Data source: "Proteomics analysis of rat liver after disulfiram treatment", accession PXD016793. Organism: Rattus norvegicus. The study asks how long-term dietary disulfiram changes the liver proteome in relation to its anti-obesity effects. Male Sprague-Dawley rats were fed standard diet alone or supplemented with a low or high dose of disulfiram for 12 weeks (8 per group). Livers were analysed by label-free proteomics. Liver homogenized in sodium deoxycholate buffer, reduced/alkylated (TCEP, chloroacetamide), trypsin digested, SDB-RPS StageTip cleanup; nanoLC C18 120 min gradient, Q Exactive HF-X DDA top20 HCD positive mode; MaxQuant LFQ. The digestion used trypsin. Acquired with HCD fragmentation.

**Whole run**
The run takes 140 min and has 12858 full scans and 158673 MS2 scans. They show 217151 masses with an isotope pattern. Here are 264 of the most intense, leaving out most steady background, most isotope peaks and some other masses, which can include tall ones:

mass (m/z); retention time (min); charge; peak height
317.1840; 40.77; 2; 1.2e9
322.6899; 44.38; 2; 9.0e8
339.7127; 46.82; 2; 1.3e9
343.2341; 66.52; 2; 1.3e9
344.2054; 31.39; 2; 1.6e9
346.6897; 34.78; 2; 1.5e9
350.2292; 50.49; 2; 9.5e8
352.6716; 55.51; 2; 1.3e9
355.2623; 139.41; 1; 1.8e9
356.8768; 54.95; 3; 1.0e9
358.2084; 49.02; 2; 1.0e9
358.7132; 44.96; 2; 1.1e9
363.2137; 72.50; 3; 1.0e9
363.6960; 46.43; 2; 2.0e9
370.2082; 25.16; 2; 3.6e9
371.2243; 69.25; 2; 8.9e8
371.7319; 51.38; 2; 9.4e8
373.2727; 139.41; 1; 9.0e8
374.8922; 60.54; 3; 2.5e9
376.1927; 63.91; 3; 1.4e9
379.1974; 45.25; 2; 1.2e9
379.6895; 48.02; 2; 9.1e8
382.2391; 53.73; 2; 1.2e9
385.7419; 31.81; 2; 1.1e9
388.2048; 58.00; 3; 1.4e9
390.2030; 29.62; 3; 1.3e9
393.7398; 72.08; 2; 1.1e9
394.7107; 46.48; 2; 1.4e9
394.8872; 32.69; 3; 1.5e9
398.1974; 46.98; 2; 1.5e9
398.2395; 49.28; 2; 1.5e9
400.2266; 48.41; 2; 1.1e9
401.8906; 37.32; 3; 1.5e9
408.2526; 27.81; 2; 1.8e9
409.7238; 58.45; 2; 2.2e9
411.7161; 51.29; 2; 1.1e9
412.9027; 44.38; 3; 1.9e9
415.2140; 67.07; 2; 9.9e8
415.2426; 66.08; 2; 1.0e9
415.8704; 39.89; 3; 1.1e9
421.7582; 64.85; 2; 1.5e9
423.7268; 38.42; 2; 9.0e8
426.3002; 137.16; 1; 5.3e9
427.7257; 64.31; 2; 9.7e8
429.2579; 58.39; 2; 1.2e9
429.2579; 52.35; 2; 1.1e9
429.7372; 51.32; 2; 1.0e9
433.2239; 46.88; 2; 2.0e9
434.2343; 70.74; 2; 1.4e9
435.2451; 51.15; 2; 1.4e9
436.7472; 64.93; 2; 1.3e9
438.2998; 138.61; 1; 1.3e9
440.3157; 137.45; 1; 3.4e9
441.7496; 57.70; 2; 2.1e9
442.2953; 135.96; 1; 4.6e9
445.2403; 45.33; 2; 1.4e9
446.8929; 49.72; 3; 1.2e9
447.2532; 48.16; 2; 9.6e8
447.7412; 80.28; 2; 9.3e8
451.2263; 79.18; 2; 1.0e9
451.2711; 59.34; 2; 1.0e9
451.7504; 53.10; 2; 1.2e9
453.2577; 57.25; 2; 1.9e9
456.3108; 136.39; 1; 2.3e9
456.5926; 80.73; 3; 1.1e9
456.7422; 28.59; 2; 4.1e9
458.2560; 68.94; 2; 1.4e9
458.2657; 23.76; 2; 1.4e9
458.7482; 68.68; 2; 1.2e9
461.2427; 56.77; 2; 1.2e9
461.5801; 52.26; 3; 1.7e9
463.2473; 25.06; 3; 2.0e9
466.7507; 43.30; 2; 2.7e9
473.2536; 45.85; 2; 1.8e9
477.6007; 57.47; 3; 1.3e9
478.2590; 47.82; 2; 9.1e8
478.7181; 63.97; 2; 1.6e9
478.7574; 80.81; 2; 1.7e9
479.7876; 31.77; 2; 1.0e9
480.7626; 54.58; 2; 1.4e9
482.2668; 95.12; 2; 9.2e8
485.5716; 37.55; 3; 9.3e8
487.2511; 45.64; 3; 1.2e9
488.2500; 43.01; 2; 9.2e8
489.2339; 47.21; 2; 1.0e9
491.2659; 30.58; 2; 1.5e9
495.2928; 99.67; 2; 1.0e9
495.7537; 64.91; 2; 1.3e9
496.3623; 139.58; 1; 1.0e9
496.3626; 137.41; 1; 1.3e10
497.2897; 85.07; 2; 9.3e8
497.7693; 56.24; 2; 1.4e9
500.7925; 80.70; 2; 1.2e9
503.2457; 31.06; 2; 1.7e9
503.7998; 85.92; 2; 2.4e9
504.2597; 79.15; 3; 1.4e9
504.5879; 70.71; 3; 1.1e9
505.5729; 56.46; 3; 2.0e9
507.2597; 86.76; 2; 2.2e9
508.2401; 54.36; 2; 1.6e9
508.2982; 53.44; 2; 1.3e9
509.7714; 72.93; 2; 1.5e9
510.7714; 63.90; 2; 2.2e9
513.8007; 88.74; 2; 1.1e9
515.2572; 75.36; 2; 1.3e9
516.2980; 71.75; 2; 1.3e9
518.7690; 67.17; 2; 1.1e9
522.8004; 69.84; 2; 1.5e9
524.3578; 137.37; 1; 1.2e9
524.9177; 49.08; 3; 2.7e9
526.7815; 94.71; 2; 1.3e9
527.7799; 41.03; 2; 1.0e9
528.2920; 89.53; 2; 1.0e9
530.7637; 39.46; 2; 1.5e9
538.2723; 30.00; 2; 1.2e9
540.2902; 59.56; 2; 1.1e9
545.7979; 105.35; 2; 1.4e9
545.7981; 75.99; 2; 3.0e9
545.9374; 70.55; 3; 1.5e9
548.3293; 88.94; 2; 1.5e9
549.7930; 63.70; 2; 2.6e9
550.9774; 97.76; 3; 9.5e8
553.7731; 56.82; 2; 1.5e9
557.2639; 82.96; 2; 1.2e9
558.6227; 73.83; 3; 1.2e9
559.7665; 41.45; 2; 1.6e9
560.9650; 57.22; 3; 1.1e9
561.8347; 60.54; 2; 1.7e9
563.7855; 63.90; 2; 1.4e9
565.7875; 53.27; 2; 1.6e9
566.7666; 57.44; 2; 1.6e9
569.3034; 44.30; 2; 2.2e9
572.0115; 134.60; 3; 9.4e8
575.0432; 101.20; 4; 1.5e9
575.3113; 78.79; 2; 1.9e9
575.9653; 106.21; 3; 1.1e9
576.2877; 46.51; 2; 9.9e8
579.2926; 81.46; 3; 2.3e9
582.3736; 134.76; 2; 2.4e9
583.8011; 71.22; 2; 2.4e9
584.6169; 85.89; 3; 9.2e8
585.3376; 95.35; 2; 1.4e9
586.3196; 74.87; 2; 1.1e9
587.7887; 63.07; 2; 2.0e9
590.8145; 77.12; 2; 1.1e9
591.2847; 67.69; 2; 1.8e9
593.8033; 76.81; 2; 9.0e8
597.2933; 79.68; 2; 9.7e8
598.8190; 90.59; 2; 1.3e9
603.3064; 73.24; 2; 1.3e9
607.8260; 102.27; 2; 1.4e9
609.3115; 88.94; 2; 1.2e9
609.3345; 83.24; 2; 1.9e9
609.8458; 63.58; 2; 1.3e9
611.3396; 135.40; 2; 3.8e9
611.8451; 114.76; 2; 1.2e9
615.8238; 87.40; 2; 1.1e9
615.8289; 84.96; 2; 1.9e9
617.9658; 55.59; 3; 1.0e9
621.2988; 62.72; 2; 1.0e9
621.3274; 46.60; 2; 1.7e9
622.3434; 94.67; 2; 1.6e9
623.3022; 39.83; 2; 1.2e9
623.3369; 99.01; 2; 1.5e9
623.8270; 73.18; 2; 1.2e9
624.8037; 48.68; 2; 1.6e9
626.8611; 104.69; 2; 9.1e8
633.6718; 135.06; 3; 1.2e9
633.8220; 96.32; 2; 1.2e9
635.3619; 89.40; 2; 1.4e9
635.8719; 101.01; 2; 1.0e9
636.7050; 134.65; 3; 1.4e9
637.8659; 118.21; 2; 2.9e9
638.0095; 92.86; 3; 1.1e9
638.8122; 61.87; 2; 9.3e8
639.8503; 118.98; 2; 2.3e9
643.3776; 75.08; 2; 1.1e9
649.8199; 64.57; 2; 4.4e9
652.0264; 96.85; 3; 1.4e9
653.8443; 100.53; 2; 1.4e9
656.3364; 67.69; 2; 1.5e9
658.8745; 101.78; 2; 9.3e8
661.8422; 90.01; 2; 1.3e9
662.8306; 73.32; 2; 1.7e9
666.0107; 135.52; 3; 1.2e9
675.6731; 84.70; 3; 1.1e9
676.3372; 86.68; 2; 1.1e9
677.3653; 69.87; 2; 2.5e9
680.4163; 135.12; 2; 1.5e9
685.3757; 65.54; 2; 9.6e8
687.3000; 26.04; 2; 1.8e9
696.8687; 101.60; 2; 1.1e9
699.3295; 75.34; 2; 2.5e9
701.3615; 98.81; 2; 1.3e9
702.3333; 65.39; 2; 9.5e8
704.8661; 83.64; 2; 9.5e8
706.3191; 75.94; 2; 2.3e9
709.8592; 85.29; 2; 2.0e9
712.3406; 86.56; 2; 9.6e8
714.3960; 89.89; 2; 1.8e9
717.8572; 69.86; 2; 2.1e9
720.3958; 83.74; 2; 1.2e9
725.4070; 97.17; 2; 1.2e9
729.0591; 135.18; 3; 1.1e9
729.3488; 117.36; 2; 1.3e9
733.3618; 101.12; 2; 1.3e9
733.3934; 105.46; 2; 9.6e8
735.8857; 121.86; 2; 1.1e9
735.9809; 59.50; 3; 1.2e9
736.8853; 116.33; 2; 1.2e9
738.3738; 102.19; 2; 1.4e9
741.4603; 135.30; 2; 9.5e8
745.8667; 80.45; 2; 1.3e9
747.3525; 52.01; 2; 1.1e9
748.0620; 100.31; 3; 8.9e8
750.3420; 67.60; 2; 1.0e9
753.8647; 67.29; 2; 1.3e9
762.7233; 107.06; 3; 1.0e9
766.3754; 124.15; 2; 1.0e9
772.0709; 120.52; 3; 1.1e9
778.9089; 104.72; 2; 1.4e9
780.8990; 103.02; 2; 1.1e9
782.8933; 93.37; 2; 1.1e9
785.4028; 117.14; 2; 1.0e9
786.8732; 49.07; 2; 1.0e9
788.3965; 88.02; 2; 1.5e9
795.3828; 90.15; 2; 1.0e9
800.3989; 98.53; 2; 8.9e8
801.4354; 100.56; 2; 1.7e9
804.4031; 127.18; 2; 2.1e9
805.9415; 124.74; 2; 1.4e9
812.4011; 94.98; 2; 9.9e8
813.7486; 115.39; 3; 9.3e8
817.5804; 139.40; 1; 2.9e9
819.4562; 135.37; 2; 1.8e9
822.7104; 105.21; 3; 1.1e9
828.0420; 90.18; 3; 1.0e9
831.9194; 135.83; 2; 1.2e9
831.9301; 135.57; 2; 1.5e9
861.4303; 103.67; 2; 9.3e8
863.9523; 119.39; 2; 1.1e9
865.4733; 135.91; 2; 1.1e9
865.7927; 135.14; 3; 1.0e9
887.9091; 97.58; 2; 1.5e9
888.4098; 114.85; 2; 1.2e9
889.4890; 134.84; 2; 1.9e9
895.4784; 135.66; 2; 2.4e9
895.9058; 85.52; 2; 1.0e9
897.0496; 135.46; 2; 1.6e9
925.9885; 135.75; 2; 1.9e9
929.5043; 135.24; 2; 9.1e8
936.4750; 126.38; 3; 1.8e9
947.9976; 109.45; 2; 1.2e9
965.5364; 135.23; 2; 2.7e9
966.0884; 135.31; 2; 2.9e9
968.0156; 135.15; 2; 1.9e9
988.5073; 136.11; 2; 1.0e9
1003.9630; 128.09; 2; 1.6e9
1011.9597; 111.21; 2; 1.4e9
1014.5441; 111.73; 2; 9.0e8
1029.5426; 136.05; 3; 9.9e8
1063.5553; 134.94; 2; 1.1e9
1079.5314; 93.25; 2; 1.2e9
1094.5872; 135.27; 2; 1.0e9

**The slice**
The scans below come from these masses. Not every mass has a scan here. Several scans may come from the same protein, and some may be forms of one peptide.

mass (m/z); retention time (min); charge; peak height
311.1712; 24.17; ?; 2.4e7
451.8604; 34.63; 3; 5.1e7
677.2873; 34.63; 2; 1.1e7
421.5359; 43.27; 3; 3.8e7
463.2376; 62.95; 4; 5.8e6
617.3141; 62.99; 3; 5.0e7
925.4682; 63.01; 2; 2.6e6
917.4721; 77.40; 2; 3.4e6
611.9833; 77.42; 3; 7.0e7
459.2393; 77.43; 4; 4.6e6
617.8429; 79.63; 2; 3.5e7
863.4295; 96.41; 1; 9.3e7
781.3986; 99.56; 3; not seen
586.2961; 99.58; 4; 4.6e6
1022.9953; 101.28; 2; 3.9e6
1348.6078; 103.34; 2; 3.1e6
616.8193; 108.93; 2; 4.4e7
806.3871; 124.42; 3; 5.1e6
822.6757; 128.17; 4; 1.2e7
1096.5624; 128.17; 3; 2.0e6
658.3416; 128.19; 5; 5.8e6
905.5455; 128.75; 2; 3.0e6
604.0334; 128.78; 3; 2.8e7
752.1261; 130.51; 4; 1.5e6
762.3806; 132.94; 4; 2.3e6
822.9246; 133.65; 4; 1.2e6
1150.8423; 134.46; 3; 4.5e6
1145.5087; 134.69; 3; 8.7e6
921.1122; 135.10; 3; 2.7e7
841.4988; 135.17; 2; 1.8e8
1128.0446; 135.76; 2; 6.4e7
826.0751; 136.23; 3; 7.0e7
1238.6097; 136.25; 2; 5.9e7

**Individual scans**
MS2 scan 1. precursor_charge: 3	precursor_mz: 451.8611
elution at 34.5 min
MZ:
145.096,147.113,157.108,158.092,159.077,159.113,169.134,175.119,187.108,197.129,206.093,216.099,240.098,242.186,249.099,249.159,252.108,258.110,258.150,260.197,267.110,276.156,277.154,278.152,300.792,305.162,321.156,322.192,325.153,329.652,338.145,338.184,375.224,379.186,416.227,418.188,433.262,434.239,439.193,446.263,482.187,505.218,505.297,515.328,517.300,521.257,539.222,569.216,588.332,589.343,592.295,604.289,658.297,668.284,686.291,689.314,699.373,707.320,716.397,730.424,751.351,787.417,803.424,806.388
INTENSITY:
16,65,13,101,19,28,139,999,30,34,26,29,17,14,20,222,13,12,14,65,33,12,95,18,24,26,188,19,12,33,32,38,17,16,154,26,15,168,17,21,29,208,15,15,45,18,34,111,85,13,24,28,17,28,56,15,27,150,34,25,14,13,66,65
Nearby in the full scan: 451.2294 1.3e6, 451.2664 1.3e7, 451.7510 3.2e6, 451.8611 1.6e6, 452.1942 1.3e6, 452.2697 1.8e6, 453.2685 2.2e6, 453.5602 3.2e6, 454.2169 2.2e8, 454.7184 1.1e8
Best match: TGEHNFVSC(cam)M(ox)R [99%]
Matched peaks: 175.119 y1 +R; 482.187 y3 +C(cam)M(ox); 569.216 y4 +S; 668.284 y5 +V; 159.077 b2 +TG; 539.222 b5 +EHN; 686.291 b6 +F; 157.108 y1-18; 158.092 y1-17; 418.188 y3-64; 505.218 y4-64; 604.289 y5-64; 658.297 a6

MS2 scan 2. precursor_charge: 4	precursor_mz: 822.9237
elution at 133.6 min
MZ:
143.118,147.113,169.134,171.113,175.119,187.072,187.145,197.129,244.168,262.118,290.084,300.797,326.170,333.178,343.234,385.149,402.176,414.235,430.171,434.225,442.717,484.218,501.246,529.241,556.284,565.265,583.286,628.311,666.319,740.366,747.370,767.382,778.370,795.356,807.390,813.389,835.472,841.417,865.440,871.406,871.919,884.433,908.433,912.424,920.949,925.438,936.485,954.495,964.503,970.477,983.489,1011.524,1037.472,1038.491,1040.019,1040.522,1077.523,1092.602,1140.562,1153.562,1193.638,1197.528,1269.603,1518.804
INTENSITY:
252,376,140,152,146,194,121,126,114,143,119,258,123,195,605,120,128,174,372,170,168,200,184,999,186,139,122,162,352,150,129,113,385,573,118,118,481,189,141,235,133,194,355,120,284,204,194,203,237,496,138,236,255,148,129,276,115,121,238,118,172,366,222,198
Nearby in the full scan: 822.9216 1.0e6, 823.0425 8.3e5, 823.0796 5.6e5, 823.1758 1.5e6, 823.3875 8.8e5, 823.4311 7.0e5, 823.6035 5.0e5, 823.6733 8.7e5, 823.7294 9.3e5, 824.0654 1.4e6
Best match: GLKDN(deam)FAHVQVSVVDC(cam)PDLTKEPFTFPVK [90%]
Matched peaks: 147.113 y1 +K; 343.234 y3 +PV; 835.472 y7; 964.503 y8 +E; 1092.602 y9 +K; 1193.638 y10 +T; 1518.804 y13 +PDL; 1040.019 y18(2+); 171.113 b2 +GL; 414.235 b4 +KD; 747.370 b7 +N(deam)FA; 884.433 b8 +H; 442.717 b8(2+); 983.489 b9 +V; 556.284 b10(2+) +Q; 925.438 b17-18(2+); 143.118 a2; 326.170 int(PDL); 1040.522 y18(2+) isotope

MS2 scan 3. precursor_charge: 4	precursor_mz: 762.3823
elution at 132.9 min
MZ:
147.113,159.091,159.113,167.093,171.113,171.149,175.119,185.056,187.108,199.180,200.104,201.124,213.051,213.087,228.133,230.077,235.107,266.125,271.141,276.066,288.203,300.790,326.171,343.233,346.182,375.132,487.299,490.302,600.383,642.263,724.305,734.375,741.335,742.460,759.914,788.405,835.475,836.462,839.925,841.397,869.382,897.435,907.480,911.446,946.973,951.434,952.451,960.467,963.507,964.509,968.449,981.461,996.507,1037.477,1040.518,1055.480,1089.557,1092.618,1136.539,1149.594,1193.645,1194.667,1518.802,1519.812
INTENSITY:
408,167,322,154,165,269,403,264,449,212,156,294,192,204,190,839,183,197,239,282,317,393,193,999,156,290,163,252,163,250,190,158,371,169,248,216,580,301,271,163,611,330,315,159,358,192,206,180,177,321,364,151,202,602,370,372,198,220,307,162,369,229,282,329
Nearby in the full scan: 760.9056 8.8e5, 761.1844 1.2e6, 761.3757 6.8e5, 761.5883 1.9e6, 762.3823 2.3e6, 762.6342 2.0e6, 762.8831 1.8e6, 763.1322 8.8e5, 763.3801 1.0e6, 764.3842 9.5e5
Against scan 2, this peptide measures about 242.17 Da lighter. Recurring here: scan 2's y1, y3, y7, y8, y9, y10 and y13. Shifted by that mass: scan 2's b8 to 642.263 (b5 here), b9 to 741.335 (b6 here).
Best match: DNFAH(cam)VQVSVVDC(cam)PDLTKEPFTFPVK [70%]
Matched peaks: 147.113 y1 +K; 343.233 y3 +PV; 490.302 y4 +F; 835.475 y7 +PFT; 964.509 y8 +E; 1092.618 y9 +K; 1193.645 y10 +T; 1518.802 y13 +PDL; 759.914 y13(2+); 839.925 y14(2+) +C(cam); 897.435 y15(2+) +D; 946.973 y16(2+) +V; 996.507 y17(2+) +V; 1089.557 y19(2+) +VS; 230.077 b2 +DN; 642.263 b5 +FAH(cam); 741.335 b6 +V; 869.382 b7 +Q; 968.449 b8 +V; 1055.480 b9 +S; 213.051 b2-17; 724.305 b6-17; 951.434 b8-17; 1037.477 b9-18; 1136.539 b10-18; 841.397 a7; 159.113 int(VS-28); 187.108 int(VS); 213.087 int(PD); 228.133 int(VQ); 266.125 int(AH(cam)); 276.066 int(DC(cam)); 326.171 int(PDL); 375.132 int(VDC(cam)); 1519.812 y13 isotope

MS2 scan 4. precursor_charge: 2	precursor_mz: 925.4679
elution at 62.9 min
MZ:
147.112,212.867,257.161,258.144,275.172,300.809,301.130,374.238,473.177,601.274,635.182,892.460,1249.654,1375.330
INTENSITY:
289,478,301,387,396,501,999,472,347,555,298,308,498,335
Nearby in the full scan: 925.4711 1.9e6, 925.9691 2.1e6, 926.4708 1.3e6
Best match: HYGDKPVGM(ox)GGTFLVQK [90%]
Matched peaks: 147.112 y1 +K; 275.172 y2 +Q; 374.238 y3 +V; 1249.654 y12; 301.130 b2 +HY; 473.177 b4 +GD; 601.274 b5 +K; 257.161 y2-18; 258.144 y2-17

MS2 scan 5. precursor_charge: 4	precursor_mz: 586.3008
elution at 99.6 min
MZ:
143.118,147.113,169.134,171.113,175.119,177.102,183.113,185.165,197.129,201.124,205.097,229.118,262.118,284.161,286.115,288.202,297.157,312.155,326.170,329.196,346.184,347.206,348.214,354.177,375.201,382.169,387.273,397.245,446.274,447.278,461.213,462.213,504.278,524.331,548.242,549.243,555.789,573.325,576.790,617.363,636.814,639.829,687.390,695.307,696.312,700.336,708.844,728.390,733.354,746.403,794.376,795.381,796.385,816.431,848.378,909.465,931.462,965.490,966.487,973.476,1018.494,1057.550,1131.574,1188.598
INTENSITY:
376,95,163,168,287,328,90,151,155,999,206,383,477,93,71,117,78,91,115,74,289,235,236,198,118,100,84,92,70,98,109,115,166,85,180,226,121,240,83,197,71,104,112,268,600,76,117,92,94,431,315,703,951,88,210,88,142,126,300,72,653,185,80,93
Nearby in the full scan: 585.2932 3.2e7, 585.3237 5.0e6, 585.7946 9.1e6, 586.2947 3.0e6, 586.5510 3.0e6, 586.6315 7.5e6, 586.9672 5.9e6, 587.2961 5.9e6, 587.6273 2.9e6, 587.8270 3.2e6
Best match: GLKDNFAHVQVSVVDC(cam)PDLTK [90%]
Matched peaks: 147.113 y1 +K; 573.325 y5; 733.354 y6 +C(cam); 848.378 y7 +D; 171.113 b2 +GL; 555.789 b10(2+); 965.490 b9-17; 639.829 b12-18(2+); 143.118 a2
Likely also present: DILGGNGISDEYHVIR (3+, m/z 586.63): 175.119 y1; 229.118 b2; 288.202 y2; 387.273 y3; 524.331 y4; 687.390 y5; 816.431 y6; 931.462 y7; 1018.494 y8; 1131.574 y9; 1188.598 y10

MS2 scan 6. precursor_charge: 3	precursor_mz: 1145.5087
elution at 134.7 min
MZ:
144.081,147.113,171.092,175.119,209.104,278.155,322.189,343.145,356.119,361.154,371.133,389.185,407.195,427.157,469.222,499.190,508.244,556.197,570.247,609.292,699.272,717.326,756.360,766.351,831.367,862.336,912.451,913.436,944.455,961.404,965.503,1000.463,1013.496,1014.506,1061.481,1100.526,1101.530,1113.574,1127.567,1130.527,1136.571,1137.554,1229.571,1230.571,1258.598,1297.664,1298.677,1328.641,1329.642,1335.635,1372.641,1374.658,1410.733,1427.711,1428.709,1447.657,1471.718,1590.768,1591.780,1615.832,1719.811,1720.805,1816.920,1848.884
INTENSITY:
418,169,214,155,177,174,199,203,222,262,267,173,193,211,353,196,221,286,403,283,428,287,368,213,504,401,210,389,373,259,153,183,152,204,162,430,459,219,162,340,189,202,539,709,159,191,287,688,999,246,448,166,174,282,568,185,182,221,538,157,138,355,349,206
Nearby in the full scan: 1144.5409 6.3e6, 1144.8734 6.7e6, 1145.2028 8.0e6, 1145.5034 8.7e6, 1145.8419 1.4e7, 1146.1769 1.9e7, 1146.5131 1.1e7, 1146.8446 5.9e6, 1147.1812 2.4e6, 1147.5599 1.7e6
Best match: AHIM(ox)PAEFSSC(cam)SLNSDEAVNQWLNFYEMK [99%]
Matched peaks: 147.113 y1 +K; 278.155 y2 +M; 407.195 y3 +E; 717.326 y5 +FY; 831.367 y6 +N; 944.455 y7 +L; 1130.527 y8 +W; 1258.598 y9 +Q; 1372.641 y10 +N; 1471.718 y11 +V; 209.104 b2 +AH; 322.189 b3 +I; 469.222 b4 +M(ox); 766.351 b7 +PAE; 913.436 b8 +F; 1000.463 b9 +S; 1447.657 b13; 389.185 y3-18; 343.145 int(C(cam)SL-18); 361.154 int(C(cam)SL)

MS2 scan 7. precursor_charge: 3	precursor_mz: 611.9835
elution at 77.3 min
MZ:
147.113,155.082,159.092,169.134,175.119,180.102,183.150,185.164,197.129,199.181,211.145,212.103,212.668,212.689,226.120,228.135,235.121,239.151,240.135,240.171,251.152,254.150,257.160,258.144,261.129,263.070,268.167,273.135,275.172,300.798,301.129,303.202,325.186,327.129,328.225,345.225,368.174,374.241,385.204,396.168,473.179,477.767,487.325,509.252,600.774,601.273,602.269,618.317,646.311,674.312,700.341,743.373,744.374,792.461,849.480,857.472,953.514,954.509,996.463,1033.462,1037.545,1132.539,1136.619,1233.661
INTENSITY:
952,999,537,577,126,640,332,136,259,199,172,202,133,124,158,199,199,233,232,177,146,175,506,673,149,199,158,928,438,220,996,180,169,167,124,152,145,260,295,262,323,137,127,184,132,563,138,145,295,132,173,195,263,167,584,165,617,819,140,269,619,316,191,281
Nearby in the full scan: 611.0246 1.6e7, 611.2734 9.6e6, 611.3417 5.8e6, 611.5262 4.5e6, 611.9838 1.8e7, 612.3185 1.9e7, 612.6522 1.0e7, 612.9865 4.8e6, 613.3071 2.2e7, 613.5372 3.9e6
Against scan 4, this peptide measures about 15.99 Da lighter. Shared peaks include scan 4's b2, b4, b5, y1, y2 and y3. Shifted by that mass: that scan's y12 to 1233.661.
Best match: HYGDKPVGMGGTFLVQK [99%]
Matched peaks: 147.113 y1 +K; 275.172 y2 +Q; 374.241 y3 +V; 487.325 y4 +L; 792.461 y7 +GTF; 849.480 y8 +G; 1037.545 y10 +GM; 1136.619 y11 +V; 1233.661 y12 +P; 301.129 b2 +HY; 473.179 b4 +GD; 601.273 b5 +K; 600.774 b12(2+); 674.312 b13(2+) +F; 257.160 y2-18; 258.144 y2-17; 273.135 a2; 254.150 int(PVG)

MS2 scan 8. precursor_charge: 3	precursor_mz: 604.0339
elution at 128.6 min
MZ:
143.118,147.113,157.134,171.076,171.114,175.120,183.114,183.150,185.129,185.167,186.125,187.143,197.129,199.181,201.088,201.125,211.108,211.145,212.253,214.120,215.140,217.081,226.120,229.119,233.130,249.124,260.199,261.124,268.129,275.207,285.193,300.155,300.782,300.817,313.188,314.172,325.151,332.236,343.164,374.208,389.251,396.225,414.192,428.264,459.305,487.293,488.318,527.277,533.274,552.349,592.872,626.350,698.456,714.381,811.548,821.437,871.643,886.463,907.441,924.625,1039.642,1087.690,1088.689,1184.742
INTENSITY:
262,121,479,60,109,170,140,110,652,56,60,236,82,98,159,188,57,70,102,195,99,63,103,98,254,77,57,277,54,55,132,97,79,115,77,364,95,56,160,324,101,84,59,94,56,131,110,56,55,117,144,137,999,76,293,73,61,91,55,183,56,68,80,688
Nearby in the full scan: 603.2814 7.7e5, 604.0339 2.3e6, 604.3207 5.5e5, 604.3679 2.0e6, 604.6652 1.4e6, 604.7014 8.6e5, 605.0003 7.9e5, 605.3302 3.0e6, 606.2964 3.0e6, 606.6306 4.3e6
Best match: IAEVGGVPYLLPLVNKK [99%]
Matched peaks: 147.113 y1 +K; 275.207 y2 +K; 389.251 y3 +N; 488.318 y4 +V; 698.456 y6 +PL; 811.548 y7 +L; 924.625 y8 +L; 1087.690 y9 +Y; 1184.742 y10 +P; 592.872 y10(2+); 185.129 b2 +IA; 314.172 b3 +E; 527.277 b6 +VGG; 626.350 b7 +V; 886.463 b9 +PY; 157.134 a2; 183.150 int(LP-28); 186.125 int(VN-28); 197.129 int(VP); 201.088 int(AE); 201.125 int(EV-28); 211.108 int(EV-18); 211.145 int(LP); 214.120 int(VN); 229.119 int(EV); 233.130 int(PY-28); 261.124 int(PY); 300.155 int(AEV); 313.188 int(VGGV); 343.164 int(EVGG); 374.208 int(PYL); 487.293 int(PYLL); 552.349 int(PLVNK); 1088.689 y9 isotope

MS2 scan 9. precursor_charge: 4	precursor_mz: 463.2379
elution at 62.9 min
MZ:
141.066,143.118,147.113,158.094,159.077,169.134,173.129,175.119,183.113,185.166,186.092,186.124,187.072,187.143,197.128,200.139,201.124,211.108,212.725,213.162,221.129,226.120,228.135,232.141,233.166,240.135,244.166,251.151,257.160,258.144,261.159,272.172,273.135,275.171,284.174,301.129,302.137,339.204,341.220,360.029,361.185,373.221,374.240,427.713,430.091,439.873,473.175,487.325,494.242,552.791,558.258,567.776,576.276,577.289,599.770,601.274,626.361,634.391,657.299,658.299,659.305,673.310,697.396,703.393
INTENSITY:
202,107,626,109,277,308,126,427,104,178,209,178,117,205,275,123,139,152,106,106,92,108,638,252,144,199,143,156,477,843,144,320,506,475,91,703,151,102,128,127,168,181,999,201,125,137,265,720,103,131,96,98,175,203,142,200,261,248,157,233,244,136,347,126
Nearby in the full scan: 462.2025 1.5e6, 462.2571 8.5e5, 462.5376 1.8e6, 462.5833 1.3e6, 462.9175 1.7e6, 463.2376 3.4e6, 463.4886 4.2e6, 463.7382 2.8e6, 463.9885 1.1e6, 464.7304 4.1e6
The same neutral mass as scan 4, at another charge and at about the same time. Recurring here: scan 4's b2, b4, b5, y1, y2 and y3.
Best match: HYGDKPVGM(ox)GGTFLVQK [99%]
Matched peaks: 147.113 y1 +K; 275.171 y2 +Q; 374.240 y3 +V; 487.325 y4 +L; 244.166 y4(2+); 634.391 y5 +F; 301.129 b2 +HY; 473.175 b4 +GD; 601.274 b5 +K; 427.713 b8(2+) +PVG; 558.258 b11(2+) +M(ox)GG; 257.160 y2-18; 258.144 y2-17; 599.770 b12-18(2+); 673.310 b13-18(2+); 273.135 a2; 141.066 int(GT-18); 159.077 int(GT); 169.134 int(PV-28); 185.166 int(LV-28); 197.128 int(PV); 200.139 int(VQ-28); 213.162 int(LV); 228.135 int(VQ); 233.166 int(FL-28); 261.159 int(FL); 341.220 int(LVQ)

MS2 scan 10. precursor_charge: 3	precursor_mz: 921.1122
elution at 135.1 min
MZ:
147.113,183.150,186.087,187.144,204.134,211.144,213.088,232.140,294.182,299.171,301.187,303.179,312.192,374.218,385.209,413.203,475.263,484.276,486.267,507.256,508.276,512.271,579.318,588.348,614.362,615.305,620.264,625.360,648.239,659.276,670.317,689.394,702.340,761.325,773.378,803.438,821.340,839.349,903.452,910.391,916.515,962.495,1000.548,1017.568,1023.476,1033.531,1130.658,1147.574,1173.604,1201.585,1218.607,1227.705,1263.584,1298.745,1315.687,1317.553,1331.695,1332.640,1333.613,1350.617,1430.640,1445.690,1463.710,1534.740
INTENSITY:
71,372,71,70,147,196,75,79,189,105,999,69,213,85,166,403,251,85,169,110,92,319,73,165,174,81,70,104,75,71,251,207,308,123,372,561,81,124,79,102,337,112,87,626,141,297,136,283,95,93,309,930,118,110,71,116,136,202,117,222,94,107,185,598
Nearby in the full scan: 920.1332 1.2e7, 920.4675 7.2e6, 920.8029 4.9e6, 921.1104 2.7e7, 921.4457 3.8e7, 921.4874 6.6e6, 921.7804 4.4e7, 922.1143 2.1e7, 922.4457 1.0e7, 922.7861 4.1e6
Best match: YSQKYPDFGC(cam)ALLANLFASEGQPGK [99%]
Matched peaks: 147.113 y1 +K; 204.134 y2 +G; 301.187 y3 +P; 486.267 y5 +GQ; 615.305 y6 +E; 702.340 y7 +S; 773.378 y8 +A; 1033.531 y10 +LF; 1147.574 y11 +N; 1218.607 y12 +A; 1331.695 y13 +L; 507.256 b4; 670.317 b5 +Y; 1317.553 b11; 659.276 b11(2+); 1430.640 b12 +L; 1201.585 y12-17; 299.171 int(LAN)

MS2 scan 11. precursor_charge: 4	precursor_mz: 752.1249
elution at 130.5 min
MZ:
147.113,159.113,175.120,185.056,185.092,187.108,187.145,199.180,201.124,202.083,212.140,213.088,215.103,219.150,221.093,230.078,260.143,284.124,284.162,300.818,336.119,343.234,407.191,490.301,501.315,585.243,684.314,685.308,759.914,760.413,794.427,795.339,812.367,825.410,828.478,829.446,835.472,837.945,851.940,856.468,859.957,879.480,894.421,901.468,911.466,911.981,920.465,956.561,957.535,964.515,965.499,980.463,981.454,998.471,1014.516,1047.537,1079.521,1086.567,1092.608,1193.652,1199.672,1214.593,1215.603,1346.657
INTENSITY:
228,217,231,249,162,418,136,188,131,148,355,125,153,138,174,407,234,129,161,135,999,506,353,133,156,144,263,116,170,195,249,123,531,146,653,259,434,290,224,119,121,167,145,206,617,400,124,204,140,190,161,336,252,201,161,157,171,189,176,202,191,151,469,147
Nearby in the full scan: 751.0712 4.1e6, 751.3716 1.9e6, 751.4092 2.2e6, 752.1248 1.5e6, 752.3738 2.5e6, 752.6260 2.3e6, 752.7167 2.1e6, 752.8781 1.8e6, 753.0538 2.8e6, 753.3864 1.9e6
Best match: not identified

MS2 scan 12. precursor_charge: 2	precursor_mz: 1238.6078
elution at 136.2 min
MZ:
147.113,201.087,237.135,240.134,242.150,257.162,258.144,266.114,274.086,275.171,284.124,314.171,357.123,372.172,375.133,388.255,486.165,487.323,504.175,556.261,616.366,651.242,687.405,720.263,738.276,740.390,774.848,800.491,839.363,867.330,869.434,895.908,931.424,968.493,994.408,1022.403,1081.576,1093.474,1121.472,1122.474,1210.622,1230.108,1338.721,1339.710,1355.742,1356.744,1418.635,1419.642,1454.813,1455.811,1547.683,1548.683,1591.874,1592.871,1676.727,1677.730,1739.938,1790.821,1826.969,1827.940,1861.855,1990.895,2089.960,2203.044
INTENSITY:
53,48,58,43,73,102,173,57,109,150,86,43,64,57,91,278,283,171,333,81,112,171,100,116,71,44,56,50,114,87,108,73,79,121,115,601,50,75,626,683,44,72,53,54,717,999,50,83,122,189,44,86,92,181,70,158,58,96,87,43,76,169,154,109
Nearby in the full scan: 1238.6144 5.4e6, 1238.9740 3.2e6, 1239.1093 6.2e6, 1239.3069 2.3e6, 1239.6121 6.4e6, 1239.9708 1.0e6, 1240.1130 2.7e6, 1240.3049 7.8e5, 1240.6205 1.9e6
Best match: (ac)-AC(cam)TEFSFHVPSLEELAEVLQK [99%]
Matched peaks: 147.113 y1 +K; 275.171 y2 +Q; 388.255 y3 +L; 487.323 y4 +V; 616.366 y5 +E; 687.405 y6 +A; 800.491 y7 +L; 1355.742 y12; 1454.813 y13 +V; 1591.874 y14 +H; 274.086 b2 +(ac)-AC(cam); 375.133 b3 +T; 504.175 b4 +E; 651.242 b5 +F; 738.276 b6 +S; 1022.403 b8 +FH; 1121.472 b9 +V; 1418.635 b12 +PSL; 1547.683 b13 +E; 1676.727 b14 +E; 257.162 y2-18; 258.144 y2-17; 1338.721 y12-17; 357.123 b3-18; 486.165 b4-18; 720.263 b6-18; 867.330 b7-18; 994.408 a8; 1093.474 a9; 201.087 int(AE); 237.135 int(HV); 242.150 int(LQ); 314.171 int(ELA); 556.261 int(PSLEE); 1122.474 b9 isotope; 1356.744 y12 isotope; 1419.642 b12 isotope; 1455.811 y13 isotope

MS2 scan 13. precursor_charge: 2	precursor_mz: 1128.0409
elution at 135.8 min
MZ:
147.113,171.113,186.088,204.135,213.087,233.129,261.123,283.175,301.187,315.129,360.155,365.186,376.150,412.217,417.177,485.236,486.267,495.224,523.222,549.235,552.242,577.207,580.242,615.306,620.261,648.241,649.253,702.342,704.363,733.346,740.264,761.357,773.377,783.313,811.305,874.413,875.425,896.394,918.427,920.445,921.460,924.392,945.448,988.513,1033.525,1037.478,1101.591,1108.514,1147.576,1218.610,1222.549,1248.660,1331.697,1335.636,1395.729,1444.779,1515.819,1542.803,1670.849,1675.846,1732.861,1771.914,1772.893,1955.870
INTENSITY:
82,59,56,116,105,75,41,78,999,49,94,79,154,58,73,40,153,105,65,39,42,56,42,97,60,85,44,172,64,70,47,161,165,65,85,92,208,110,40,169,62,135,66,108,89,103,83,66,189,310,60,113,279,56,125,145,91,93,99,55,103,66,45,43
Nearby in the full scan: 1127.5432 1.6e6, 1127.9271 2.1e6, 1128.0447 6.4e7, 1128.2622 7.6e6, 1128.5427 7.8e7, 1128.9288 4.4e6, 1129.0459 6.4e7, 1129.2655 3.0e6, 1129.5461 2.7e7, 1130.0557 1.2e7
Against scan 10, this peptide measures about 506.25 Da lighter. Recurring here: scan 10's y5, y6, y7, y8, y10, y11, y12 and y13. Shifted by that mass: that scan's b11 to 811.305 (b7 here), b12 to 924.392 (b8 here).
Best match: YPDFGC(cam)ALLANLFASEGQPGK [99%]
Matched peaks: 147.113 y1 +K; 204.135 y2 +G; 301.187 y3 +P; 486.267 y5 +GQ; 615.306 y6 +E; 702.342 y7 +S; 773.377 y8 +A; 920.445 y9 +F; 1033.525 y10 +L; 1147.576 y11 +N; 1218.610 y12 +A; 1331.697 y13 +L; 1444.779 y14 +L; 1515.819 y15 +A; 1675.846 y16 +C(cam); 1732.861 y17 +G; 261.123 b2 +YP; 376.150 b3 +D; 523.222 b4 +F; 580.242 b5 +G; 740.264 b6 +C(cam); 811.305 b7 +A; 924.392 b8 +L; 1037.478 b9 +L; 1108.514 b10 +A; 1222.549 b11 +N; 1335.636 b12 +L; 283.175 y3-18; 412.217 y4-17; 233.129 a2; 495.224 a4; 552.242 a5; 783.313 a7; 896.394 a8; 186.088 int(AN); 213.087 int(PD); 315.129 int(EGQ); 360.155 int(PDF); 417.177 int(PDFG); 577.207 int(PDFGC(cam)); 648.241 int(PDFGC(cam)A)
Likely also present: AVANETGAFFFLINGPEIMSK (2+, m/z 1128.57): 171.113 b2; 365.186 y3; 485.236 b5; 704.363 y6; 875.425 y8; 988.513 y9; 1101.591 y10; 1248.660 y11; 1395.729 y12; 1542.803 y13; 1771.914 y16

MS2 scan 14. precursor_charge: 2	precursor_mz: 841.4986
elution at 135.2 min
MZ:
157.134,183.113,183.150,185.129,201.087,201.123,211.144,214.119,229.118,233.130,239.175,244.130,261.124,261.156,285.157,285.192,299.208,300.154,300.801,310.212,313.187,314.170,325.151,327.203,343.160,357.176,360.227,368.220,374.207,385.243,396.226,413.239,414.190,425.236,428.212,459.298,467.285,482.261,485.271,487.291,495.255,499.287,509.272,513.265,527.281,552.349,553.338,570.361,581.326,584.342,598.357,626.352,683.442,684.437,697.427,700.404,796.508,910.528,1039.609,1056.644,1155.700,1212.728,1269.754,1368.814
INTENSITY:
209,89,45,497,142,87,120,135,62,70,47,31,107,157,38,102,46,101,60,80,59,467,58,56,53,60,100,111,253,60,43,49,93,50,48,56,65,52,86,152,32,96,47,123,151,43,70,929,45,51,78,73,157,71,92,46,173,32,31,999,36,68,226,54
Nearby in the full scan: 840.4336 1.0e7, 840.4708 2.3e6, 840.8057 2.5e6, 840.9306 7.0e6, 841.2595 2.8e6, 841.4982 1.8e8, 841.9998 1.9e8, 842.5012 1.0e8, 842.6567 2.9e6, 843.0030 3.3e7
Against scan 8, the neutral mass is about 128.10 Da lighter. Shared peaks include scan 8's b2, b3, b6 and b7. Moved by the same mass: that scan's y3 to 261.156 (y2 here), y4 to 360.227 (y3 here), y6 to 570.361 (y5 here), y7 to 683.442 (y6 here), y10 to 1056.644 (y9 here).
Best match: IAEVGGVPYLLPLVNK [99%]
Matched peaks: 261.156 y2 +NK; 360.227 y3 +V; 570.361 y5 +PL; 683.442 y6 +L; 1056.644 y9 +PYL; 1155.700 y10 +V; 1212.728 y11 +G; 1269.754 y12 +G; 1368.814 y13 +V; 185.129 b2 +IA; 314.170 b3 +E; 413.239 b4 +V; 527.281 b6 +GG; 626.352 b7 +V; 244.130 y2-17; 553.338 y5-17; 1039.609 y9-17; 598.357 y11-17(2+); 509.272 b6-18; 157.134 a2; 385.243 a4; 499.287 a6; 183.150 int(LP-28); 201.087 int(AE); 201.123 int(EV-28); 211.144 int(LP); 214.119 int(VN); 229.118 int(EV); 233.130 int(PY-28); 261.124 int(PY); 300.154 int(AEV); 310.212 int(PLV); 313.187 int(VGGV); 327.203 int(LVN); 343.160 int(EVGG); 357.176 int(AEVG); 374.207 int(PYL); 487.291 int(PYLL); 584.342 int(PYLLP); 697.427 int(PYLLPL)

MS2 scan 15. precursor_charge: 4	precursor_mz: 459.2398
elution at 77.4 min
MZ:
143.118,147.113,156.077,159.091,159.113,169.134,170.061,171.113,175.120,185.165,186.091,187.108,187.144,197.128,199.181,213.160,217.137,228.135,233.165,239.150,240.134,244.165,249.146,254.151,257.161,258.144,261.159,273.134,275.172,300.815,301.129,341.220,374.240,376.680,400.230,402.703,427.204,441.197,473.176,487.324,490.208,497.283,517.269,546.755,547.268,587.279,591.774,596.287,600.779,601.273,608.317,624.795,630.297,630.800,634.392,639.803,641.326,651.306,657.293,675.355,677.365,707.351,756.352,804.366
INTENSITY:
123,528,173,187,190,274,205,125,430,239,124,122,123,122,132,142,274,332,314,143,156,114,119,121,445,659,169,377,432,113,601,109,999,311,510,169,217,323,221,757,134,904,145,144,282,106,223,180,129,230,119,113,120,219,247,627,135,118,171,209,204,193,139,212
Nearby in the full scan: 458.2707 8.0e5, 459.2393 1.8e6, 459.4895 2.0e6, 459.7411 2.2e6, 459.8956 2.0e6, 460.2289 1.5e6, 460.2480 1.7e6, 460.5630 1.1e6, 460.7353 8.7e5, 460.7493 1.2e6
Same neutral mass as scan 7, in a different charge state and at about the same time. The peaks in common include scan 7's b2, b4, b5, b12(2+), y1, y2, y3 and y4.
Best match: HYGDKPVGMGGTFLVQK [99%]
Matched peaks: 147.113 y1 +K; 275.172 y2 +Q; 374.240 y3 +V; 487.324 y4 +L; 244.165 y4(2+); 634.392 y5 +F; 301.129 b2 +HY; 473.176 b4 +GD; 601.273 b5 +K; 600.779 b12(2+); 257.161 y2-18; 258.144 y2-17; 591.774 b12-18(2+); 273.134 a2; 254.151 int(PVG); 341.220 int(LVQ)

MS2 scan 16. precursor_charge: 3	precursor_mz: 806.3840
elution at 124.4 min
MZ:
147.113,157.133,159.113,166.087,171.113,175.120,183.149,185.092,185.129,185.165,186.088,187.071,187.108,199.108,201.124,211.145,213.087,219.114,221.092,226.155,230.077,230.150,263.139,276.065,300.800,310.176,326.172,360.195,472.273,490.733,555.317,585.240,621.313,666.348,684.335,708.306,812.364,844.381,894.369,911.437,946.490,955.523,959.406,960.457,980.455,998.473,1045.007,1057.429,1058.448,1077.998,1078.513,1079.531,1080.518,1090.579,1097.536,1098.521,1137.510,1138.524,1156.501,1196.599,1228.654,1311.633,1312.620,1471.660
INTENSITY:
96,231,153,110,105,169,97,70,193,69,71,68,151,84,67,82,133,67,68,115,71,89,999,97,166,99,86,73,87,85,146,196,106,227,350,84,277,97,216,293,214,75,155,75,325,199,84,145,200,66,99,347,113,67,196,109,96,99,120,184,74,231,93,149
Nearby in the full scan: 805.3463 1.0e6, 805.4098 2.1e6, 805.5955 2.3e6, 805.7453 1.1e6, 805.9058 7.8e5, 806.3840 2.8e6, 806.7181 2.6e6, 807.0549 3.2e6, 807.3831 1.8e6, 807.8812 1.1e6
Best match: DNFAHVQVSVVDC(cam)PDLTKEPF [99%]
Matched peaks: 166.087 y1 +F; 263.139 y2 +P; 946.490 y8; 230.077 b2 +DN; 585.240 b5 +FAH; 812.364 b7 +VQ; 911.437 b8 +V; 998.473 b9 +S; 1097.536 b10 +V; 1196.599 b11 +V; 1311.633 b12 +D; 1471.660 b13 +C(cam); 1077.998 b19(2+); 980.455 b9-18; 490.733 b9-18(2+); 1079.531 b10-18; 1080.518 b10-17; 159.113 int(VS-28); 185.092 int(PD-28); 187.108 int(VS); 213.087 int(PD); 219.114 int(FA); 230.150 int(TK); 276.065 int(DC(cam)); 326.172 int(PDL); 472.273 int(LTKE); 555.317 int(PDLTK)

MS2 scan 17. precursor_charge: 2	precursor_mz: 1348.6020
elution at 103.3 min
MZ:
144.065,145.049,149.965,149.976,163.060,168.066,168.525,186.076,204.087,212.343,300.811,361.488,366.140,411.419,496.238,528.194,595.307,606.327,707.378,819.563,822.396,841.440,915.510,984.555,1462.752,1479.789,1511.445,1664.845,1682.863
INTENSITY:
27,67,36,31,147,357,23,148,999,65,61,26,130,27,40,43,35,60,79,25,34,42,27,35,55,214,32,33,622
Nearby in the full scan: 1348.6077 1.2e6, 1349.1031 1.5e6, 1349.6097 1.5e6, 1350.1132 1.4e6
Best match: no peptide assigned

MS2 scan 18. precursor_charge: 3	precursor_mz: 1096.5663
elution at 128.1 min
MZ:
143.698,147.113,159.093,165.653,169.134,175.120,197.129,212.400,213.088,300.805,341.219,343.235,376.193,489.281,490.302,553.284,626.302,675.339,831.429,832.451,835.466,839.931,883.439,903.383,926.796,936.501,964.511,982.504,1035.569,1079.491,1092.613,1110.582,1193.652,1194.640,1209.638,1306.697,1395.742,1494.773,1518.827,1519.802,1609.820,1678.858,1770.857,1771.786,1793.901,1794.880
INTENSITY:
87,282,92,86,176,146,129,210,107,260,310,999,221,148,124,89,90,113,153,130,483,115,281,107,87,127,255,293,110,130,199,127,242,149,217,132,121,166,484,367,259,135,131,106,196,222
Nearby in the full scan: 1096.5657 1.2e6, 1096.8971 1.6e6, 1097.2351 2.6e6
Compared with scan 2, the neutral mass is about 0.99 Da lighter. The peaks in common include scan 2's y1, y3, y7, y8, y9, y10 and y13. Shifted by that mass: that scan's b8 to 883.439, b9 to 982.504.
Best match: GLKDNFAHVQVSVVDC(cam)PDLTKEPFTFPVK [99%]
Matched peaks: 147.113 y1 +K; 343.235 y3 +PV; 490.302 y4 +F; 835.466 y7 +PFT; 964.511 y8 +E; 1092.613 y9 +K; 1193.652 y10 +T; 1518.827 y13 +PDL; 1678.858 y14 +C(cam); 839.931 y14(2+); 1793.901 y15 +D; 675.339 b6; 883.439 b8 +AH; 982.504 b9 +V; 1110.582 b10 +Q; 1209.638 b11 +V; 1395.742 b13 +SV; 1609.820 b15 +VD; 831.429 y14-17(2+); 169.134 int(PV-28); 197.129 int(PV); 213.088 int(PD)

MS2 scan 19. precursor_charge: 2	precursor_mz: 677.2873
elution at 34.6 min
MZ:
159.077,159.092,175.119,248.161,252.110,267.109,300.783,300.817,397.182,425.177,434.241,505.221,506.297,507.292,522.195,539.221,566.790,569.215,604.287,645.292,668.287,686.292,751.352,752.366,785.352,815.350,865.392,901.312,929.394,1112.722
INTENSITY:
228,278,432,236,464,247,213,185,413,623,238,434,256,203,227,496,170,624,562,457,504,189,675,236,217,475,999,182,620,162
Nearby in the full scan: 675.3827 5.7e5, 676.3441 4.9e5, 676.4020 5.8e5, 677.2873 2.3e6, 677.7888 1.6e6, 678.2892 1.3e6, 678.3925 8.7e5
Same neutral mass as scan 1, in a different charge state and at about the same time. Shared peaks include scan 1's b2, b5, b6, y1, y4 and y5.
Best match: TGEHNFVSC(cam)M(ox)R [99%]
Matched peaks: 175.119 y1 +R; 569.215 y4 +SC(cam)M(ox); 668.287 y5 +V; 815.350 y6 +F; 929.394 y7 +N; 159.077 b2 +TG; 425.177 b4 +EH; 539.221 b5 +N; 686.292 b6 +F; 785.352 b7 +V; 505.221 y4-64; 604.287 y5-64; 751.352 y6-64; 865.392 y7-64; 522.195 b5-17; 397.182 a4; 645.292 precursor-64(2+); 252.110 int(HN); 267.109 int(EH)

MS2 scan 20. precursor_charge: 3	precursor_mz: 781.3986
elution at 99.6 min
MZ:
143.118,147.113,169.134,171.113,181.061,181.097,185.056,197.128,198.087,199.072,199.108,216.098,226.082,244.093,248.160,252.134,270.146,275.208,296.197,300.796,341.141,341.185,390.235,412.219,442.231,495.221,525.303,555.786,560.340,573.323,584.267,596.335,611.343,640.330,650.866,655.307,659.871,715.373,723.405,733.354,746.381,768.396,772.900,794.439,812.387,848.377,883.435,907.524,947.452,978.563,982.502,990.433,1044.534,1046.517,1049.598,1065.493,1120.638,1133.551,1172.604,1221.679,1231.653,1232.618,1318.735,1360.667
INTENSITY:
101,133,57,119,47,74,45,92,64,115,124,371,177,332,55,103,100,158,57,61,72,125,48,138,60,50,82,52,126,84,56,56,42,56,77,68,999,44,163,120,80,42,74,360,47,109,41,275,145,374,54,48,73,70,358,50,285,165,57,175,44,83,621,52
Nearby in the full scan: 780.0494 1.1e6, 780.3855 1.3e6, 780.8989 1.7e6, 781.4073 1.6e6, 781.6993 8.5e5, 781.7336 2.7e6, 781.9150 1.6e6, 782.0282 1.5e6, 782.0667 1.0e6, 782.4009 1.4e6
The same neutral mass as scan 5, in a different charge state and at about the same time. The peaks in common include scan 5's b2, b10(2+), y1, y5, y6 and y7.
Best match: GLKDNFAHVQVSVVDC(cam)PDLTK [99%]
Matched peaks: 147.113 y1 +K; 248.160 y2 +T; 573.323 y5 +PDL; 733.354 y6 +C(cam); 848.377 y7 +D; 947.452 y8 +V; 1046.517 y9 +V; 1133.551 y10 +S; 1232.618 y11 +V; 1360.667 y12 +Q; 171.113 b2 +GL; 746.381 b7; 883.435 b8 +H; 982.502 b9 +V; 555.786 b10(2+) +Q; 199.108 b4-17(2+); 640.330 b12-17(2+); 143.118 a2

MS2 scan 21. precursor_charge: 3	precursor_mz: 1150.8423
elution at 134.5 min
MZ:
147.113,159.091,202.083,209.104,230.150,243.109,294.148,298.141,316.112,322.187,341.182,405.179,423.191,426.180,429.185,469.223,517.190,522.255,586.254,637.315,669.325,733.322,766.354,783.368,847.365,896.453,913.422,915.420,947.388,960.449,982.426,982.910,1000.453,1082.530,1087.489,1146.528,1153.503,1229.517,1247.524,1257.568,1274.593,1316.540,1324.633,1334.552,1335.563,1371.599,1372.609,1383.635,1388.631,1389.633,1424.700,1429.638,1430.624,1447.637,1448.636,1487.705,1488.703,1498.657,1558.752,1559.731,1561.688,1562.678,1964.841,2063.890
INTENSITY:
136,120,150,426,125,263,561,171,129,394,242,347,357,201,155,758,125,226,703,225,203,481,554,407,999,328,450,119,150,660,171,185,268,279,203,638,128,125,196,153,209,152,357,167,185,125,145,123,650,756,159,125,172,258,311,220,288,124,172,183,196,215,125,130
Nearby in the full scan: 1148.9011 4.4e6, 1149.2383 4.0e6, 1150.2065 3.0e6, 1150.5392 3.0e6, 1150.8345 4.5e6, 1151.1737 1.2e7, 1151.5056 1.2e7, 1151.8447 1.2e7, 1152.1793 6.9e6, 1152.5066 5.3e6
Compared with scan 6, this peptide measures about 16.00 Da heavier. Shared peaks include that scan's b2, b3, b4, b7, b8, b9, b13 and y1. Moved by the same mass: that scan's y2 to 294.148, y3 to 423.191, y5 to 733.322, y6 to 847.365, y7 to 960.449.
Best match: AHIM(ox)PAEFSSC(cam)SLNSDEAVNQWLNFYEM(ox)K [99%]
Matched peaks: 147.113 y1 +K; 294.148 y2 +M(ox); 423.191 y3 +E; 586.254 y4 +Y; 733.322 y5 +F; 847.365 y6 +N; 960.449 y7 +L; 1146.528 y8 +W; 1274.593 y9 +Q; 1388.631 y10 +N; 1487.705 y11 +V; 209.104 b2 +AH; 322.187 b3 +I; 469.223 b4 +M(ox); 637.315 b6 +PA; 766.354 b7 +E; 913.422 b8 +F; 1000.453 b9 +S; 1087.489 b10 +S; 1247.524 b11 +C(cam); 1334.552 b12 +S; 1447.637 b13 +L; 1561.688 b14 +N; 230.150 y2-64; 405.179 y3-18; 522.255 y4-64; 669.325 y5-64; 783.368 y6-64; 896.453 y7-64; 1082.530 y8-64; 1257.568 y9-17; 1324.633 y10-64; 1371.599 y10-17; 1229.517 b11-18; 1316.540 b12-18; 1383.635 b13-64; 202.083 int(NS); 243.109 int(NQ); 298.141 int(PAE); 316.112 int(DEA); 159.091 W immonium; 1335.563 b12 isotope; 1372.609 y10-17 isotope; 1389.633 y10 isotope; 1448.636 b13 isotope; 1488.703 y11 isotope

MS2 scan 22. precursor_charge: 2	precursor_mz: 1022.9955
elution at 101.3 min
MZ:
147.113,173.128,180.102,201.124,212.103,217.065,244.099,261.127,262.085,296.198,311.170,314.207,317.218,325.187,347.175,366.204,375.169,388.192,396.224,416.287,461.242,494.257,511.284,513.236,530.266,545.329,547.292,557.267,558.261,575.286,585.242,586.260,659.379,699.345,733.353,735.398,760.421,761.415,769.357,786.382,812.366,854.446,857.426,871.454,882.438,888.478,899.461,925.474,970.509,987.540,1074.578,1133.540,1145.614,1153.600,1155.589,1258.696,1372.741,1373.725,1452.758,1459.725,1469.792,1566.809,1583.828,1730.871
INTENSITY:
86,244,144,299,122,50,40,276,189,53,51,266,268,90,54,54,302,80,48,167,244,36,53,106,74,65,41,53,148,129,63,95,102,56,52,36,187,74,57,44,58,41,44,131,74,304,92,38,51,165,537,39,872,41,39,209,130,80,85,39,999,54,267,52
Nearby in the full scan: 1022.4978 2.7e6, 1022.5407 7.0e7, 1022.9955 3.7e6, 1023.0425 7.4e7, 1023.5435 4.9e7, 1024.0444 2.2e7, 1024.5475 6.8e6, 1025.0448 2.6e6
Best match: DNFAHVQVSVVDC(cam)PDLTK with an M+1 precursor [25%]
Matched peaks: 147.113 y1 +K; 733.353 y6; 1133.540 y10; 1459.725 y13 +VQV; 585.242 b5; 812.366 b7 +VQ; 899.461 y16-17(2+)

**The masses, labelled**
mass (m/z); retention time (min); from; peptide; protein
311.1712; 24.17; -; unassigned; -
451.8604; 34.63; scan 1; TGEHNFVSC(cam)M(ox)R; Ester hydrolase C11orf54 homolog (Q5U2Q3)
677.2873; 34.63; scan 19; TGEHNFVSC(cam)M(ox)R; Ester hydrolase C11orf54 homolog (Q5U2Q3)
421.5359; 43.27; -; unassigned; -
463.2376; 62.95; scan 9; HYGDKPVGM(ox)GGTFLVQK; Ester hydrolase C11orf54 homolog (Q5U2Q3)
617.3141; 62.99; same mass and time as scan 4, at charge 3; HYGDKPVGM(ox)GGTFLVQK; Ester hydrolase C11orf54 homolog (Q5U2Q3)
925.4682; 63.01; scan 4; HYGDKPVGM(ox)GGTFLVQK; Ester hydrolase C11orf54 homolog (Q5U2Q3)
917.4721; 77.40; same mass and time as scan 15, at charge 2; HYGDKPVGMGGTFLVQK; Ester hydrolase C11orf54 homolog (Q5U2Q3)
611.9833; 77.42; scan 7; HYGDKPVGMGGTFLVQK; Ester hydrolase C11orf54 homolog (Q5U2Q3)
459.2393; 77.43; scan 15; HYGDKPVGMGGTFLVQK; Ester hydrolase C11orf54 homolog (Q5U2Q3)
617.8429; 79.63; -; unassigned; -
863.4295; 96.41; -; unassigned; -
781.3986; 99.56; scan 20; GLKDNFAHVQVSVVDC(cam)PDLTK; Ester hydrolase C11orf54 homolog (Q5U2Q3)
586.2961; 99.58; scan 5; GLKDNFAHVQVSVVDC(cam)PDLTK; Ester hydrolase C11orf54 homolog (Q5U2Q3)
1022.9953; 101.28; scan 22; DNFAHVQVSVVDC(cam)PDLTK with an M+1 precursor (only a guess); Ester hydrolase C11orf54 homolog (Q5U2Q3), if the peptide is right
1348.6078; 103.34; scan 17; unassigned; -
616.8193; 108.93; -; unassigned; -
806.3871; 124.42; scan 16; DNFAHVQVSVVDC(cam)PDLTKEPF; Ester hydrolase C11orf54 homolog (Q5U2Q3)
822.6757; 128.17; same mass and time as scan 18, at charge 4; GLKDNFAHVQVSVVDC(cam)PDLTKEPFTFPVK; Ester hydrolase C11orf54 homolog (Q5U2Q3)
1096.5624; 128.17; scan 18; GLKDNFAHVQVSVVDC(cam)PDLTKEPFTFPVK; Ester hydrolase C11orf54 homolog (Q5U2Q3)
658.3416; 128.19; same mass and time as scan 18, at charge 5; GLKDNFAHVQVSVVDC(cam)PDLTKEPFTFPVK; Ester hydrolase C11orf54 homolog (Q5U2Q3)
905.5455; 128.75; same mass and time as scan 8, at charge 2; IAEVGGVPYLLPLVNKK; Ester hydrolase C11orf54 homolog (Q5U2Q3)
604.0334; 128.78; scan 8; IAEVGGVPYLLPLVNKK; Ester hydrolase C11orf54 homolog (Q5U2Q3)
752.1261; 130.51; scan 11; unassigned; -
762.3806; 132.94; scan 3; DNFAH(cam)VQVSVVDC(cam)PDLTKEPFTFPVK (uncertain); Ester hydrolase C11orf54 homolog (Q5U2Q3), if the peptide is right
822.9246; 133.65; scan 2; GLKDN(deam)FAHVQVSVVDC(cam)PDLTKEPFTFPVK; Ester hydrolase C11orf54 homolog (Q5U2Q3)
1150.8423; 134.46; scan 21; AHIM(ox)PAEFSSC(cam)SLNSDEAVNQWLNFYEM(ox)K; Ester hydrolase C11orf54 homolog (Q5U2Q3)
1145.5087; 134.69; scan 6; AHIM(ox)PAEFSSC(cam)SLNSDEAVNQWLNFYEMK; Ester hydrolase C11orf54 homolog (Q5U2Q3)
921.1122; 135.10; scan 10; YSQKYPDFGC(cam)ALLANLFASEGQPGK; Ester hydrolase C11orf54 homolog (Q5U2Q3)
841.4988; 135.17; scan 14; IAEVGGVPYLLPLVNK; Ester hydrolase C11orf54 homolog (Q5U2Q3)
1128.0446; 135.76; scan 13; YPDFGC(cam)ALLANLFASEGQPGK; Ester hydrolase C11orf54 homolog (Q5U2Q3)
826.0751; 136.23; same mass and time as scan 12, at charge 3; (ac)-AC(cam)TEFSFHVPSLEELAEVLQK; Ester hydrolase C11orf54 homolog (Q5U2Q3)
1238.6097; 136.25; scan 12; (ac)-AC(cam)TEFSFHVPSLEELAEVLQK; Ester hydrolase C11orf54 homolog (Q5U2Q3)

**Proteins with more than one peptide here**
- Scans 1, 2, 4, 5, 6, 7, 8, 9, 10, 12, 13, 14, 15, 16, 18, 19, 20 and 21: 11 peptides of Ester hydrolase C11orf54 homolog (Q5U2Q3). These scans cover residues 2-51, 59-75, 145-169, 179-189, 195-211 and 216-244 of its 315 residues. Scans 3 and 22 may belong here too.